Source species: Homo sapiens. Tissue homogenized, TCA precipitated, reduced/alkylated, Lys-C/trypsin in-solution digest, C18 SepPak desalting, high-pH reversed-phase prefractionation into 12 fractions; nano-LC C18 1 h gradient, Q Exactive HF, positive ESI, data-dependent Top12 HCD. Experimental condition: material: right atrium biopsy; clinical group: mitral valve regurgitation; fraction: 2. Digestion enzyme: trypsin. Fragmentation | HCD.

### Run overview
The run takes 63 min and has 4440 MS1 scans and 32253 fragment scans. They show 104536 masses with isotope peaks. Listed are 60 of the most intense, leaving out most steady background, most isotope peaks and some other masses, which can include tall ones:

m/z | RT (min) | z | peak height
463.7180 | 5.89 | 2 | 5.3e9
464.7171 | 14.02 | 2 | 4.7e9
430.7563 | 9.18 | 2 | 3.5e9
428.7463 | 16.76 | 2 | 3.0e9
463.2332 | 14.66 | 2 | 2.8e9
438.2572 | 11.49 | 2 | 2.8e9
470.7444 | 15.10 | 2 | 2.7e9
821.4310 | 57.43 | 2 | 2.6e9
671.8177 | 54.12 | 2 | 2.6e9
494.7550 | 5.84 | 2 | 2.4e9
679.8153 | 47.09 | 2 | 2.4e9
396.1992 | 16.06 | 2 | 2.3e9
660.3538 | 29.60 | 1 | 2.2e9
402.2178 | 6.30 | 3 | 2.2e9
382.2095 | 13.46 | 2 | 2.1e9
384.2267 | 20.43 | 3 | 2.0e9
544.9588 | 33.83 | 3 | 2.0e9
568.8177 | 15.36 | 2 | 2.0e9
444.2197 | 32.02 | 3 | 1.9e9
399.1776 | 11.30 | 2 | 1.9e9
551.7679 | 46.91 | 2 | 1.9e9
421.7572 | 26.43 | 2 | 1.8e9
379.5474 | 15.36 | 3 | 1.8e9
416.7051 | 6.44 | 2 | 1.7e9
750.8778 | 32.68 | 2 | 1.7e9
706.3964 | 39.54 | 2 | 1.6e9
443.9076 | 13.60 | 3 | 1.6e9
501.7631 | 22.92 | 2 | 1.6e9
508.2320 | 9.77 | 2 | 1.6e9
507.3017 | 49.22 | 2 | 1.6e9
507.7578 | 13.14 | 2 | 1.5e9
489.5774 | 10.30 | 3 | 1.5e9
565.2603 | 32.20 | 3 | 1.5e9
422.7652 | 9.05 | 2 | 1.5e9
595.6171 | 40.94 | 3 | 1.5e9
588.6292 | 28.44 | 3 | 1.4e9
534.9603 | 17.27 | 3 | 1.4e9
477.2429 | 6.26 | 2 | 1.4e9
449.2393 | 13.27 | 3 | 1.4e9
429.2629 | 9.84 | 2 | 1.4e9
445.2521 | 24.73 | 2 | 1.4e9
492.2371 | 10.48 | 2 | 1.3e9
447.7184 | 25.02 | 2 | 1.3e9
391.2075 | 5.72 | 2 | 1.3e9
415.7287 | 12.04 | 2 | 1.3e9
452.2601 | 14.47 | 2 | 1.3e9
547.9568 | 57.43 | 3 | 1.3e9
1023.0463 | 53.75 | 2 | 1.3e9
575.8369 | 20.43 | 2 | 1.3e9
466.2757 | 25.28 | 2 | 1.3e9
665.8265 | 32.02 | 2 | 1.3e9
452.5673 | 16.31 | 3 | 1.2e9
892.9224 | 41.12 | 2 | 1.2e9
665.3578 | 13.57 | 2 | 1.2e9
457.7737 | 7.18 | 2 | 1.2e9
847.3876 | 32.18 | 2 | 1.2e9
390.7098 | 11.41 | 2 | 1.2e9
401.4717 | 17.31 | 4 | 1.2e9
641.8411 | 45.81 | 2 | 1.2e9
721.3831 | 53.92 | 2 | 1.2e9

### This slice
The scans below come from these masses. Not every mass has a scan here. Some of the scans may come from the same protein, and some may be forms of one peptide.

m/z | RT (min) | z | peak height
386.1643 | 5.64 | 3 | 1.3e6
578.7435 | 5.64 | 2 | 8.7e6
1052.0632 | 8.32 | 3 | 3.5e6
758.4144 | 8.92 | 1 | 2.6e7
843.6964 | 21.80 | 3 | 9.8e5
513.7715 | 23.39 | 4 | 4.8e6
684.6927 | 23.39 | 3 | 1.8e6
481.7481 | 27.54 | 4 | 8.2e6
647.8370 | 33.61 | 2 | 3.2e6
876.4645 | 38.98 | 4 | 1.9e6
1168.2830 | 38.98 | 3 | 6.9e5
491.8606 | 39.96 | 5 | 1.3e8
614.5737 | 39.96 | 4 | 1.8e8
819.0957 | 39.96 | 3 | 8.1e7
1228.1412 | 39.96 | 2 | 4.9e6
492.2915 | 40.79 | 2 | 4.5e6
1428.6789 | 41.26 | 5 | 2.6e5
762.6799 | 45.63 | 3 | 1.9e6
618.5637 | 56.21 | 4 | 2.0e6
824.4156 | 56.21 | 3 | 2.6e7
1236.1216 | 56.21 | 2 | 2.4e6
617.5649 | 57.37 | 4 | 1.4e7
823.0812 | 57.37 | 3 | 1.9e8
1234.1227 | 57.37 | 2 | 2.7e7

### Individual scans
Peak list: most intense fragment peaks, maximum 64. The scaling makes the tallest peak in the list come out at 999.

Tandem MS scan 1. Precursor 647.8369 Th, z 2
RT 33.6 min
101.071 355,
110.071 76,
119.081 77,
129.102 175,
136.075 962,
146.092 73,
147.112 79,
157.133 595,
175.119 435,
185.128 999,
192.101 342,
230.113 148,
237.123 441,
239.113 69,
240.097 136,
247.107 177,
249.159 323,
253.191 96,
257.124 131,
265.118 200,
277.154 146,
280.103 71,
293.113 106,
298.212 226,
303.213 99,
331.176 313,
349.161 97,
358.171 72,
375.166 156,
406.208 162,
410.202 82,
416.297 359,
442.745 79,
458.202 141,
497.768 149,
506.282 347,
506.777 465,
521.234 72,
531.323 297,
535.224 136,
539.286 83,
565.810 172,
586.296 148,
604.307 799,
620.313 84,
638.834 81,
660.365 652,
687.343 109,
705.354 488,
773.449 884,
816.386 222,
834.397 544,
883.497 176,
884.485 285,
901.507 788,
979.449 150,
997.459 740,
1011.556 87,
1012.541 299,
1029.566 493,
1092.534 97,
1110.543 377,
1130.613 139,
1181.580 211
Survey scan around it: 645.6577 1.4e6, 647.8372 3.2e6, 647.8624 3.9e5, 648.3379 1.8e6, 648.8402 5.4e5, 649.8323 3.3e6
ID: IALYETPTGW(ox)K
Reliability: 75%
From: Phosphoglucomutase-1 (PGM1, P36871), if the peptide is right
Peak identities: y1 147.112, y3 406.208, y5 604.307, y6 705.354, y7 834.397, y8 997.459, y9 1110.543, y10 1181.580, b2 185.128, b3 298.212, y1-18 129.102, y2-18 331.176, y5-18 586.296, y6-18 687.343, y7-18 816.386, y8-18 979.449, y9-18 1092.534, a2 157.133, prec-18^2+ 638.834, PTGW(ox) internal 458.202, immonium Y 136.075

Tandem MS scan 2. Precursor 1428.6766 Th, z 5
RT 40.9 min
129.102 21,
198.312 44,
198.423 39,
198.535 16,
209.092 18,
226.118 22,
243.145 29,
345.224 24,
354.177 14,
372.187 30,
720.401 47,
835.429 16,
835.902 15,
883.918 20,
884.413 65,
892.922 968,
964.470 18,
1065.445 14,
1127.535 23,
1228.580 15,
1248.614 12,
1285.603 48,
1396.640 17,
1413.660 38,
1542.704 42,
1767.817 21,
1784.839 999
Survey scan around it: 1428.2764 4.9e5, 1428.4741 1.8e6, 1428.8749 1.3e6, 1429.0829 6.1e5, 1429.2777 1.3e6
ID: unidentified

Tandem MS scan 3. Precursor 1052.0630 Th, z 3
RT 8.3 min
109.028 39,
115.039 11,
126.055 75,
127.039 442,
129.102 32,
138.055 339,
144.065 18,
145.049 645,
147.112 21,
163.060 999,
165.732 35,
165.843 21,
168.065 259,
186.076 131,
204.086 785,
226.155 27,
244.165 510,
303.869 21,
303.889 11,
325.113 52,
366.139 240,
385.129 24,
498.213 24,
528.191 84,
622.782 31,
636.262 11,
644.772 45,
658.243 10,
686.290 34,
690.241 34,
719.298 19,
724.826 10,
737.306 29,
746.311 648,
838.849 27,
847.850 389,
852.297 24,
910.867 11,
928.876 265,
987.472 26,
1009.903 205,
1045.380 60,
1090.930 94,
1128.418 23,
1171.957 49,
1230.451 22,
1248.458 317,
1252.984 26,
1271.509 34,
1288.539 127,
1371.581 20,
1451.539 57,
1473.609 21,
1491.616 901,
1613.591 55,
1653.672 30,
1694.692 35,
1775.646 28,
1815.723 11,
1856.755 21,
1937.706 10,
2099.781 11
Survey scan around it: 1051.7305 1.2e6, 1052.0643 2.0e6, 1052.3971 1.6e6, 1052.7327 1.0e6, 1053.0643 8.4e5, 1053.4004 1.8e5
ID: SC(cam)HLC(cam)N(HexNAc2Hex9)ASDPK with an M+1 precursor
Reliability: 90%
From: Netrin-1 (NTN1, O95631)
Peak identities: y1 147.112, y2 244.165, b3 385.129, b4 498.213, b5 658.243, b9 1045.380, y1-18 129.102, y2-18 226.155, oxonium HexNAc fragment 138.055, oxonium HexNAc fragment 144.065, oxonium HexNAc-2H2O 168.065, oxonium HexNAc-H2O 186.076, oxonium HexNAc 204.086, oxonium HexHexNAc 366.139, oxonium Hex2HexNAc 528.191, Y0^2+ 644.772, Y1^2+ 746.311, Y2^2+ 847.850, Y3^2+ 928.876, Y4^2+ 1009.903, Y5^2+ 1090.930, Y0 1288.539, Y1 1491.616, Y2 1694.692, Y3 1856.755

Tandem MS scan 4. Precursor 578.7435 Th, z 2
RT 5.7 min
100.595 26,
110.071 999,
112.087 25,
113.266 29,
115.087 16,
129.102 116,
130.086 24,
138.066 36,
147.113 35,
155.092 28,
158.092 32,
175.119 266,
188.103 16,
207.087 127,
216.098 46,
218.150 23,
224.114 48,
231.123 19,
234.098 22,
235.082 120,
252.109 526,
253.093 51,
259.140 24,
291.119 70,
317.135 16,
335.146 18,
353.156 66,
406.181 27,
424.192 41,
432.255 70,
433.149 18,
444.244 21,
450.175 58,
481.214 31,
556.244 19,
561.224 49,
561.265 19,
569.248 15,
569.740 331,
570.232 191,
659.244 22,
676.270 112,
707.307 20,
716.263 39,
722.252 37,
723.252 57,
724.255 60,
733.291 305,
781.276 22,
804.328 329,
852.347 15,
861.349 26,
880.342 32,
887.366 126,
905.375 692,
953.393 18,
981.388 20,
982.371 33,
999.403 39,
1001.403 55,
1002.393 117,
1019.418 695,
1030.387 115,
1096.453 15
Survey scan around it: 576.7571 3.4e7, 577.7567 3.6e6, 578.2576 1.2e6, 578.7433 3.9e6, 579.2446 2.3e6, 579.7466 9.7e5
ID: HNTAGPEC(cam)DR
Reliability: 99%
From: Netrin-1 (NTN1, O95631)
Peak identities: y1 175.119, y3 450.175, y5 676.270, y6 733.291, y7 804.328, y8 905.375, y9 1019.418, b2 252.109, b3 353.156, b4 424.192, b5 481.214, b7 707.307, b9 982.371, y1-17 158.092, y3-17 433.149, y5-17 659.244, y6-17 716.263, y8-18 887.366, y9-18 1001.403, y9-17 1002.393, b2-18 234.098, b2-17 235.082, b3-18 335.146, b4-18 406.181, a2 224.114, prec-18^2+ 569.740, prec-17^2+ 570.232, NT-28 internal 188.103, NT internal 216.098, immonium H 110.071, immonium R-17 112.087

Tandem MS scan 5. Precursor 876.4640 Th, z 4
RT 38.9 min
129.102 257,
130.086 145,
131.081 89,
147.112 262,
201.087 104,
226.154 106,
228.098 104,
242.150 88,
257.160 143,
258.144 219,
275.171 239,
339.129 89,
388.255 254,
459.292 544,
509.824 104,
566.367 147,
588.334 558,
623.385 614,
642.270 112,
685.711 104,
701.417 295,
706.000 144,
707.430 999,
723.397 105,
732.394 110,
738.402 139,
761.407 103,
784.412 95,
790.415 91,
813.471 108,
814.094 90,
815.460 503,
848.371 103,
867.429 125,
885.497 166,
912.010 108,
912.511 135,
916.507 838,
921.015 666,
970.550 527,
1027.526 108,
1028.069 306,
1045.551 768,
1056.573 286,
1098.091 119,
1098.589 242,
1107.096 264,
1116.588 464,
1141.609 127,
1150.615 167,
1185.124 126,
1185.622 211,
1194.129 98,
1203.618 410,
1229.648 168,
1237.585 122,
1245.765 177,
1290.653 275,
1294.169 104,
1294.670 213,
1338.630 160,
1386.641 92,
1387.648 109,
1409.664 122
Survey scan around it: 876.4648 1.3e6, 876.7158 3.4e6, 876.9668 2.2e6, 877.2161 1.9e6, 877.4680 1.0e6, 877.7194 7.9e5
ID: PKKKPTPIQLNPAPDGSAVN(deam)GTSSAETNLEALQK
Reliability: 98%
From: Dual specificity mitogen-activated protein kinase kinase 1 (MAP2K1, Q02750)
Peak identities: y1 147.112, y2 275.171, y3 388.255, y4 459.292, y5 588.334, y6 701.417, y7 815.460, y8 916.507, y9 1045.551, y10 1116.588, y11 1203.618, y12 1290.653, y17^2+ 867.429, b2 226.154, b9^2+ 509.824, b10^2+ 566.367, b11 1245.765, b11^2+ 623.385, b13^2+ 707.430, b15^2+ 813.471, b17^2+ 885.497, b18^2+ 921.015, b19^2+ 970.550, b20^2+ 1028.069, b20^3+ 685.711, b21^2+ 1056.573, b22^2+ 1107.096, b22^3+ 738.402, b23^2+ 1150.615, b24^2+ 1194.129, b25^2+ 1229.648, b26^2+ 1294.169, y1-18 129.102, y1-17 130.086, y2-18 257.160, y2-17 258.144, b18-18^2+ 912.010, b22-18^2+ 1098.091, b23-18^2+ 1141.609, b24-18^2+ 1185.124, AE internal 201.087, IQ internal 242.150, b18-18^2+ M+1 912.511, b22-18^2+ M+1 1098.589, b24-18^2+ M+1 1185.622, b26^2+ M+1 1294.670

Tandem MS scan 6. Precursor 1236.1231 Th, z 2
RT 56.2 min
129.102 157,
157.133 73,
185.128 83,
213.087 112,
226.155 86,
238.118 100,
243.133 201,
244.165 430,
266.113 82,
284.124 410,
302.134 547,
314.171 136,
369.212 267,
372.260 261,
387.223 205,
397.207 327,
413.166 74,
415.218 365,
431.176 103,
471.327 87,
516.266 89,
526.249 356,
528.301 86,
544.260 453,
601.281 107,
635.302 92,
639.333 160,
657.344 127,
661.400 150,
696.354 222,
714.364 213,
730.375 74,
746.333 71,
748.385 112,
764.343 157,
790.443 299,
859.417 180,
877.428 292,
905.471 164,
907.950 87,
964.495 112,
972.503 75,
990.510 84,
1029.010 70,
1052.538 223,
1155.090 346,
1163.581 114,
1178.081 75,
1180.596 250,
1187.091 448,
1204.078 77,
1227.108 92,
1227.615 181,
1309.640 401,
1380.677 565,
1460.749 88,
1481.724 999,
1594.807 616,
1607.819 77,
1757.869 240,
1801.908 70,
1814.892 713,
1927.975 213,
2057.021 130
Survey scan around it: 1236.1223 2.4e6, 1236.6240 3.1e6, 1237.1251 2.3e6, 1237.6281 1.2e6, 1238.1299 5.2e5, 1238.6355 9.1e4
ID: ETAIELGYLTAEQFDEW(kyn)VKPK
Reliability: 90%
From: Fumarate hydratase, mitochondrial (FH, P07954)
Peak identities: y2 244.165, y3 372.260, y4 471.327, y5 661.400, y6 790.443, y7 905.471, y8 1052.538, y9 1180.596, y10 1309.640, y11 1380.677, y12 1481.724, y13 1594.807, y14 1757.869, y15 1814.892, y15^2+ 907.950, y16 1927.975, y16^2+ 964.495, y17 2057.021, y17^2+ 1029.010, b3 302.134, b4 415.218, b5 544.260, b6 657.344, b7 714.364, b8 877.428, b9 990.510, y1-18 129.102, y2-18 226.155, b2-18 213.087, b3-18 284.124, b4-18 397.207, b5-18 526.249, b6-18 639.333, b7-18 696.354, b8-18 859.417, b9-18 972.503, a4 387.223, a5 516.266, prec-18^2+ 1227.108, prec-17^2+ 1227.615, AI-28 internal 157.133, AI internal 185.128, IE internal 243.133, AIE internal 314.171

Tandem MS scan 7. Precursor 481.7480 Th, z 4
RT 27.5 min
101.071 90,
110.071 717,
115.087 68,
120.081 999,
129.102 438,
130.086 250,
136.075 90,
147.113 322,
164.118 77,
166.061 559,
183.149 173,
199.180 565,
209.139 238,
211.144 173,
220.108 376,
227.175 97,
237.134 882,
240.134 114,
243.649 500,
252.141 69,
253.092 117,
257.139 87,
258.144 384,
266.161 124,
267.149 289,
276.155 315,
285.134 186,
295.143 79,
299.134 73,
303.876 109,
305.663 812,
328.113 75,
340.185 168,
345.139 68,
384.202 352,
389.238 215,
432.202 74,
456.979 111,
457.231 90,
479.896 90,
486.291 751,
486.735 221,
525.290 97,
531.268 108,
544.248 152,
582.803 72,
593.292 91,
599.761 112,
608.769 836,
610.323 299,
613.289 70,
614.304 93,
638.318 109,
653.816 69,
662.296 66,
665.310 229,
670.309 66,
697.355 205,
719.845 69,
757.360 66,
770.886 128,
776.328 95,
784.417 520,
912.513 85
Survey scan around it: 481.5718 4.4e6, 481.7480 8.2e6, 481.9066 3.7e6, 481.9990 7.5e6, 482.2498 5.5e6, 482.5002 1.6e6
ID: VHFFTQDHKPSNPLEK
Reliability: 99%
From: Protein phosphatase 1A (PPM1A, P35813)
Peak identities: y1 147.113, y2 276.155, y3 389.238, y4 486.291, y4^2+ 243.649, y7 784.417, y8 912.513, y9^2+ 525.290, y10^2+ 582.803, y12^2+ 697.355, y13^2+ 770.886, y15^4+ 456.979, b2 237.134, b3 384.202, b4 531.268, b12^2+ 719.845, b15^3+ 593.292, y1-18 129.102, y1-17 130.086, y2-18 258.144, y11-17^2+ 638.318, b5-18 614.304, b11-18^2+ 653.816, a2 209.139, PL-28 internal 183.149, PL internal 211.144, DH internal 253.092, HF-28 internal 257.139, HK internal 266.161, FF-28 internal 267.149, HF internal 285.134, FF internal 295.143, PSN internal 299.134, PLE internal 340.185, TQD internal 345.139, HFF internal 432.202, immonium Q 101.071, immonium H 110.071, immonium F 120.081, y15^4+ M+1 457.231

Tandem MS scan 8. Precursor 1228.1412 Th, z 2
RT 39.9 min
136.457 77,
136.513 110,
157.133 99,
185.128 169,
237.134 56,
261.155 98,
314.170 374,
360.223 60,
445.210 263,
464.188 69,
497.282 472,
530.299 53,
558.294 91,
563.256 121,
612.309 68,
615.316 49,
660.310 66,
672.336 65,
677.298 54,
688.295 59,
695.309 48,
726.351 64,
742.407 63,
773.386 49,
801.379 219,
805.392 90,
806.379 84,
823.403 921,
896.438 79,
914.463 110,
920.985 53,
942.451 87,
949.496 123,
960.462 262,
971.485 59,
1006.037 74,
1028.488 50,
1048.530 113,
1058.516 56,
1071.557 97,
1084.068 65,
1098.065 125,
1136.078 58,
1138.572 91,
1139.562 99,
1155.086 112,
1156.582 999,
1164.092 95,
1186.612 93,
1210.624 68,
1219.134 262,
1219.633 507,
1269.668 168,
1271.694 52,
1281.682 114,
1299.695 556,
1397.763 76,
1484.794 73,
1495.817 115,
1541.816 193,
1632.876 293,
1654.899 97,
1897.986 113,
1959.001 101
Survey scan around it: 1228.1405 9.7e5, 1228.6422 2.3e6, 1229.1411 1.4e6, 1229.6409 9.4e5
ID: AIEMLGGELGSKIPVHPNDHVNK
Reliability: 99%
From: Fumarate hydratase, mitochondrial (FH, P07954)
Peak identities: y2 261.155, y3 360.223, y4 497.282, y5 612.309, y6 726.351, y7 823.403, y8 960.462, y10 1156.582, y11 1269.668, y12 1397.763, y13 1484.794, y14 1541.816, y15 1654.899, y17^2+ 920.985, y18 1897.986, y18^2+ 949.496, y19^2+ 1006.037, y20^2+ 1071.557, y21^2+ 1136.078, b2 185.128, b3 314.170, b4 445.210, b5 558.294, b6 615.316, b7 672.336, b8 801.379, b9 914.463, b10 971.485, b11 1058.516, b12 1186.612, b13 1299.695, b15 1495.817, b16 1632.876, b19 1959.001, b20^2+ 1048.530, b21^2+ 1098.065, b22^2+ 1155.086, y7-18 805.392, y7-17 806.379, y8-18 942.451, y10-18 1138.572, y10-17 1139.562, b13-18 1281.682, a2 157.133, a5 530.299, a8 773.386, a13 1271.694, prec-18^2+ 1219.134, prec-17^2+ 1219.633, VH internal 237.134, HPND internal 464.188, PNDHV internal 563.256, PVHPND internal 660.310, PNDHVN internal 677.298

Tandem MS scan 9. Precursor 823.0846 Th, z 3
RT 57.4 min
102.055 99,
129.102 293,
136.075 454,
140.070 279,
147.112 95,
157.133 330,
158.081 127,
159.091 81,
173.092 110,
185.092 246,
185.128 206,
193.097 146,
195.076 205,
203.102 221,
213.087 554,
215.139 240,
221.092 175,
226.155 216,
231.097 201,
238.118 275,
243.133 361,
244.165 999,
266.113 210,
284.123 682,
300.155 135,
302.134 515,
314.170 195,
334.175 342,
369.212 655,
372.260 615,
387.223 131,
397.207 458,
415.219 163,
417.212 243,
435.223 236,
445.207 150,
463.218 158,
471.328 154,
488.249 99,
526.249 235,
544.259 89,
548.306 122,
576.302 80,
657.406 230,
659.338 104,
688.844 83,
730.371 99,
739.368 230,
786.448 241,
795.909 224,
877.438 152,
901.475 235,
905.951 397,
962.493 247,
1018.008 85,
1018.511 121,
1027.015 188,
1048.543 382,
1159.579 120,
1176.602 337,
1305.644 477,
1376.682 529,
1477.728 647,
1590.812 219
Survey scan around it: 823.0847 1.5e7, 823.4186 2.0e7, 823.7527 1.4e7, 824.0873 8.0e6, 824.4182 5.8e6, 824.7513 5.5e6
Relative to scan 6, this peptide measures about 4.00 Da lighter. Shared peaks include that scan's b3, b4, b5, y2, y3 and y4. Shifted by that mass: that scan's y5 to 657.406, y6 to 786.448, y7 to 901.475, y8 to 1048.543, y9 to 1176.602.
ID: ETAIELGYLTAEQFDEWVKPK
Reliability: 99%
From: Fumarate hydratase, mitochondrial (FH, P07954)
Peak identities: y1 147.112, y2 244.165, y3 372.260, y4 471.328, y5 657.406, y6 786.448, y7 901.475, y8 1048.543, y9 1176.602, y10 1305.644, y11 1376.682, y11^2+ 688.844, y12 1477.728, y12^2+ 739.368, y13 1590.812, y13^2+ 795.909, y15^2+ 905.951, y16^2+ 962.493, y17^2+ 1027.015, b2 231.097, b3 302.134, b4 415.219, b5 544.259, y1-18 129.102, y2-18 226.155, y9-17 1159.579, y17-18^2+ 1018.008, y17-17^2+ 1018.511, b2-18 213.087, b3-18 284.123, b4-18 397.207, b5-18 526.249, a1 102.055, a2 203.102, a4 387.223, AI-28 internal 157.133, TA internal 173.092, AI internal 185.128, GY-28 internal 193.097, LT internal 215.139, GY internal 221.092, IE internal 243.133, ELG internal 300.155, AIE internal 314.170, LGY internal 334.175, GYLT internal 435.223, ELGY internal 463.218, immonium Y 136.075, immonium W 159.091

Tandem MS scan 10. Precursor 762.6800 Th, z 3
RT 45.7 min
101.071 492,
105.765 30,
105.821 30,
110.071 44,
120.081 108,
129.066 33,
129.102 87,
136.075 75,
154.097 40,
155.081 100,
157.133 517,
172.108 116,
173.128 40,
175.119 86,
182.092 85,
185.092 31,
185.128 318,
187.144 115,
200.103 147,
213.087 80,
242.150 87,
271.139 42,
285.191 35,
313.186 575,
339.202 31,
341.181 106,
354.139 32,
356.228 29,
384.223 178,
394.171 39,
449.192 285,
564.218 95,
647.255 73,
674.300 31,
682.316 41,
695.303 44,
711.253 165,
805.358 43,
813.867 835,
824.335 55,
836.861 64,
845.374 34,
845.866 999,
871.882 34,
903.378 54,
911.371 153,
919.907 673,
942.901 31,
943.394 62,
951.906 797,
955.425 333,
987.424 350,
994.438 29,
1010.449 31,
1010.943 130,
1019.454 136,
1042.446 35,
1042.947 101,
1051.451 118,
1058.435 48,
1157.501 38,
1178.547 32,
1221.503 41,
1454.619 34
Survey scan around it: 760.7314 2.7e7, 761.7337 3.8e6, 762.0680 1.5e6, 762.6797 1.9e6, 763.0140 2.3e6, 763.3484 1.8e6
ID: ALQAPDPTRDYFSLM(ox)DC(cam)NR
Reliability: 99%
From: Iron-sulfur cluster co-chaperone protein HscB (HSCB, Q8IWL3)
Peak identities: y1 175.119, y3 449.192, y4 564.218, y5 711.253, y6 824.335, y7 911.371, y8 1058.435, y9 1221.503, y13^2+ 845.866, y14^2+ 903.378, y15^2+ 951.906, y16^2+ 987.424, y17^2+ 1051.451, b2 185.128, b3 313.186, b4 384.223, y5-64 647.255, y8-64 994.438, y9-64 1157.501, y13-64^2+ 813.867, y13-18^2+ 836.861, y15-64^2+ 919.907, y15-18^2+ 942.901, y15-17^2+ 943.394, y16-64^2+ 955.425, y17-64^2+ 1019.454, y17-18^2+ 1042.446, y17-17^2+ 1042.947, a2 157.133, a3 285.191, a4 356.228, QA-28 internal 172.108, PD-28 internal 185.092, QA internal 200.103, PD internal 213.087, LQ internal 242.150, PDPTRD internal 682.316, immonium Q 101.071, immonium F 120.081, immonium Y 136.075

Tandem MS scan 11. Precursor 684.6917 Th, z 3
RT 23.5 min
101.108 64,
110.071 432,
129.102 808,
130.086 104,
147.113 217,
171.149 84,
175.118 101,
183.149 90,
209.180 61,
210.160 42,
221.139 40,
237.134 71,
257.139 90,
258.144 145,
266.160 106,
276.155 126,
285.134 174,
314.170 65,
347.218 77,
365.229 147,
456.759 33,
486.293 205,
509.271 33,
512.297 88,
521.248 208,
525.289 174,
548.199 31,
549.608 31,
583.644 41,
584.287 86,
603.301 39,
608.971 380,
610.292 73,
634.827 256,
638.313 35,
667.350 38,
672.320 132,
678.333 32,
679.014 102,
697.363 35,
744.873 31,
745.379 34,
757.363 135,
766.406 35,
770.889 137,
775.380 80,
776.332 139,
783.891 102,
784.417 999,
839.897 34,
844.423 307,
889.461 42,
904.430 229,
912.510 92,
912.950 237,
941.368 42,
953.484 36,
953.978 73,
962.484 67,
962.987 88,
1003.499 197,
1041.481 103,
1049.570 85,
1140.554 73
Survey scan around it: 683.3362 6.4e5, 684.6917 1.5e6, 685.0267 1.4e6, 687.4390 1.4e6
Relative to scan 7, the neutral mass is about 128.09 Da heavier. Recurring here: scan 7's y1, y2, y4, y7, y8, y9^2+ and y13^2+. Moved by the same mass, divided by the ion's charge: that scan's b2 to 365.229 (b3 here), b3 to 512.297 (b4 here), b12^2+ to 783.891 (b13^2+ here).
ID: KVHFFTQDHKPSNPLEK
Reliability: 99%
From: Protein phosphatase 1A (PPM1A, P35813)
Peak identities: y1 147.113, y2 276.155, y4 486.293, y7 784.417, y8 912.510, y8^2+ 456.759, y9 1049.570, y9^2+ 525.289, y13^2+ 770.889, y14^2+ 844.423, y15^2+ 912.950, y15^3+ 608.971, y16^2+ 962.484, b3 365.229, b4 512.297, b8 1003.499, b9 1140.554, b10^2+ 634.827, b13^2+ 783.891, b16^2+ 953.484, y1-18 129.102, y1-17 130.086, y2-18 258.144, y7-18 766.406, y11-17^2+ 638.313, y16-17^2+ 953.978, b2-18 210.160, b3-18 347.218, b13-17^2+ 775.380, a1 101.108, prec-17^3+ 679.014, VH internal 237.134, HF-28 internal 257.139, HK internal 266.160, HF internal 285.134, PSNPL internal 509.271, immonium H 110.071, y16^2+ M+1 962.987

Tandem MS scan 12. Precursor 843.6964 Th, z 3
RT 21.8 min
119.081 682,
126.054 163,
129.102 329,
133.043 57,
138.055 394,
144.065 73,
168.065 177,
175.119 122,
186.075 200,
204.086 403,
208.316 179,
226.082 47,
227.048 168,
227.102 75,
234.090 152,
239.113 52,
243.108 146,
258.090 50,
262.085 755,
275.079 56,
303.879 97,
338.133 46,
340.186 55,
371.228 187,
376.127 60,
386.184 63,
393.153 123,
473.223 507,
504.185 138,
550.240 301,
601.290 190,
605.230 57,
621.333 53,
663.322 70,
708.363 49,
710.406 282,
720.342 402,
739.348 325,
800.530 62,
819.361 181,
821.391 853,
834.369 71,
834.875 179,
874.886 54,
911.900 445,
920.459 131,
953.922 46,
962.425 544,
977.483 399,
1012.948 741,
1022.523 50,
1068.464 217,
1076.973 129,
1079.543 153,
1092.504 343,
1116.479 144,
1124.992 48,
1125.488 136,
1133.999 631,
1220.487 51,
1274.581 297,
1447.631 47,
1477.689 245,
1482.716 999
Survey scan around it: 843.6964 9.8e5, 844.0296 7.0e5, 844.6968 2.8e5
ID: TC(cam)NQTTGQC(cam)PC(cam)KDGVTGITC(cam)NR with an M+1 precursor
Reliability: 50%
Not ruled out: TC(cam)NQTTGQC(cam)PC(cam)KDGVTGLTC(cam)NR with an M+1 precursor [50%]
From: Netrin-1 (NTN1, O95631) (or a close relative)
Peak identities (first sequence): y1 175.119, y4 550.240, y5 663.322, y6 720.342, y7 821.391, y8 920.459, y9 977.483, y10 1092.504, y13 1477.689, y13^2+ 739.348, y14^2+ 819.361, y16^2+ 911.900, y17^2+ 962.425, y18^2+ 1012.948, y19^2+ 1076.973, y20^2+ 1133.999, b2 262.085, b3 376.127, b4 504.185, b5 605.230, y19-17^2+ 1068.464, y20-18^2+ 1124.992, y20-17^2+ 1125.488, a2 234.090, NQ internal 243.108, C(cam)P internal 258.090, C(cam)N internal 275.079, VTGI internal 371.228, PC(cam)K internal 386.184, immonium C(cam) 133.043

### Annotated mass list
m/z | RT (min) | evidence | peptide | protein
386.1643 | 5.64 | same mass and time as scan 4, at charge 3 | HNTAGPEC(cam)DR | NTN1
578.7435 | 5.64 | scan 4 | HNTAGPEC(cam)DR | NTN1
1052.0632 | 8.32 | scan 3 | SC(cam)HLC(cam)N(HexNAc2Hex9)ASDPK with an M+1 precursor | NTN1
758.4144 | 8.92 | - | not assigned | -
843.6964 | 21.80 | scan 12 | TC(cam)NQTTGQC(cam)PC(cam)KDGVTGITC(cam)NR with an M+1 precursor (I or L uncertain) | NTN1 (or a close relative)
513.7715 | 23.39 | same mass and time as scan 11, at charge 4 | KVHFFTQDHKPSNPLEK | PPM1A
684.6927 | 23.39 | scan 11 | KVHFFTQDHKPSNPLEK | PPM1A
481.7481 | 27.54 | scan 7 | VHFFTQDHKPSNPLEK | PPM1A
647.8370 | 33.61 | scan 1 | IALYETPTGW(ox)K (uncertain) | PGM1, if the peptide is right
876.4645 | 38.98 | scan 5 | PKKKPTPIQLNPAPDGSAVN(deam)GTSSAETNLEALQK | MAP2K1
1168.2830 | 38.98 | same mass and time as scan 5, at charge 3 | PKKKPTPIQLNPAPDGSAVN(deam)GTSSAETNLEALQK | MAP2K1
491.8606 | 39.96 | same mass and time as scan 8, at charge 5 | AIEMLGGELGSKIPVHPNDHVNK | FH
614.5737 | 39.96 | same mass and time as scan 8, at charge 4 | AIEMLGGELGSKIPVHPNDHVNK | FH
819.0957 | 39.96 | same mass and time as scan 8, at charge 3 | AIEMLGGELGSKIPVHPNDHVNK | FH
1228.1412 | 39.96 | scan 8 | AIEMLGGELGSKIPVHPNDHVNK | FH
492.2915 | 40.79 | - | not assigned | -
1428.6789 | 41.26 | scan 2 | not assigned | -
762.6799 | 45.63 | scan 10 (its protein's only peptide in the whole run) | ALQAPDPTRDYFSLM(ox)DC(cam)NR | HSCB (rests on one peptide)
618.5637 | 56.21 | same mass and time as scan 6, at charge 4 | ETAIELGYLTAEQFDEW(kyn)VKPK | FH
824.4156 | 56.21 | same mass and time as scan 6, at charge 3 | ETAIELGYLTAEQFDEW(kyn)VKPK | FH
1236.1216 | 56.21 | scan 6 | ETAIELGYLTAEQFDEW(kyn)VKPK | FH
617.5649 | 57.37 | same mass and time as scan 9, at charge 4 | ETAIELGYLTAEQFDEWVKPK | FH
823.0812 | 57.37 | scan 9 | ETAIELGYLTAEQFDEWVKPK | FH
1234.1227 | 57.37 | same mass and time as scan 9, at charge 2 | ETAIELGYLTAEQFDEWVKPK | FH

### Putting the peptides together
- Scans 3, 4 and 12: 3 peptides of Netrin-1 (NTN1, O95631). These scans cover residues 90-100, 308-317 and 415-436 of its 604 residues. 1 of the peptides could also come from a close relative.
- Scans 6, 8 and 9: 2 peptides of Fumarate hydratase, mitochondrial (FH, P07954). These scans cover residues 161-183 and 484-504 of its 510 residues.
- Scans 7 and 11: 2 peptides of Protein phosphatase 1A (PPM1A, P35813). These scans cover residues 156-172 of its 382 residues.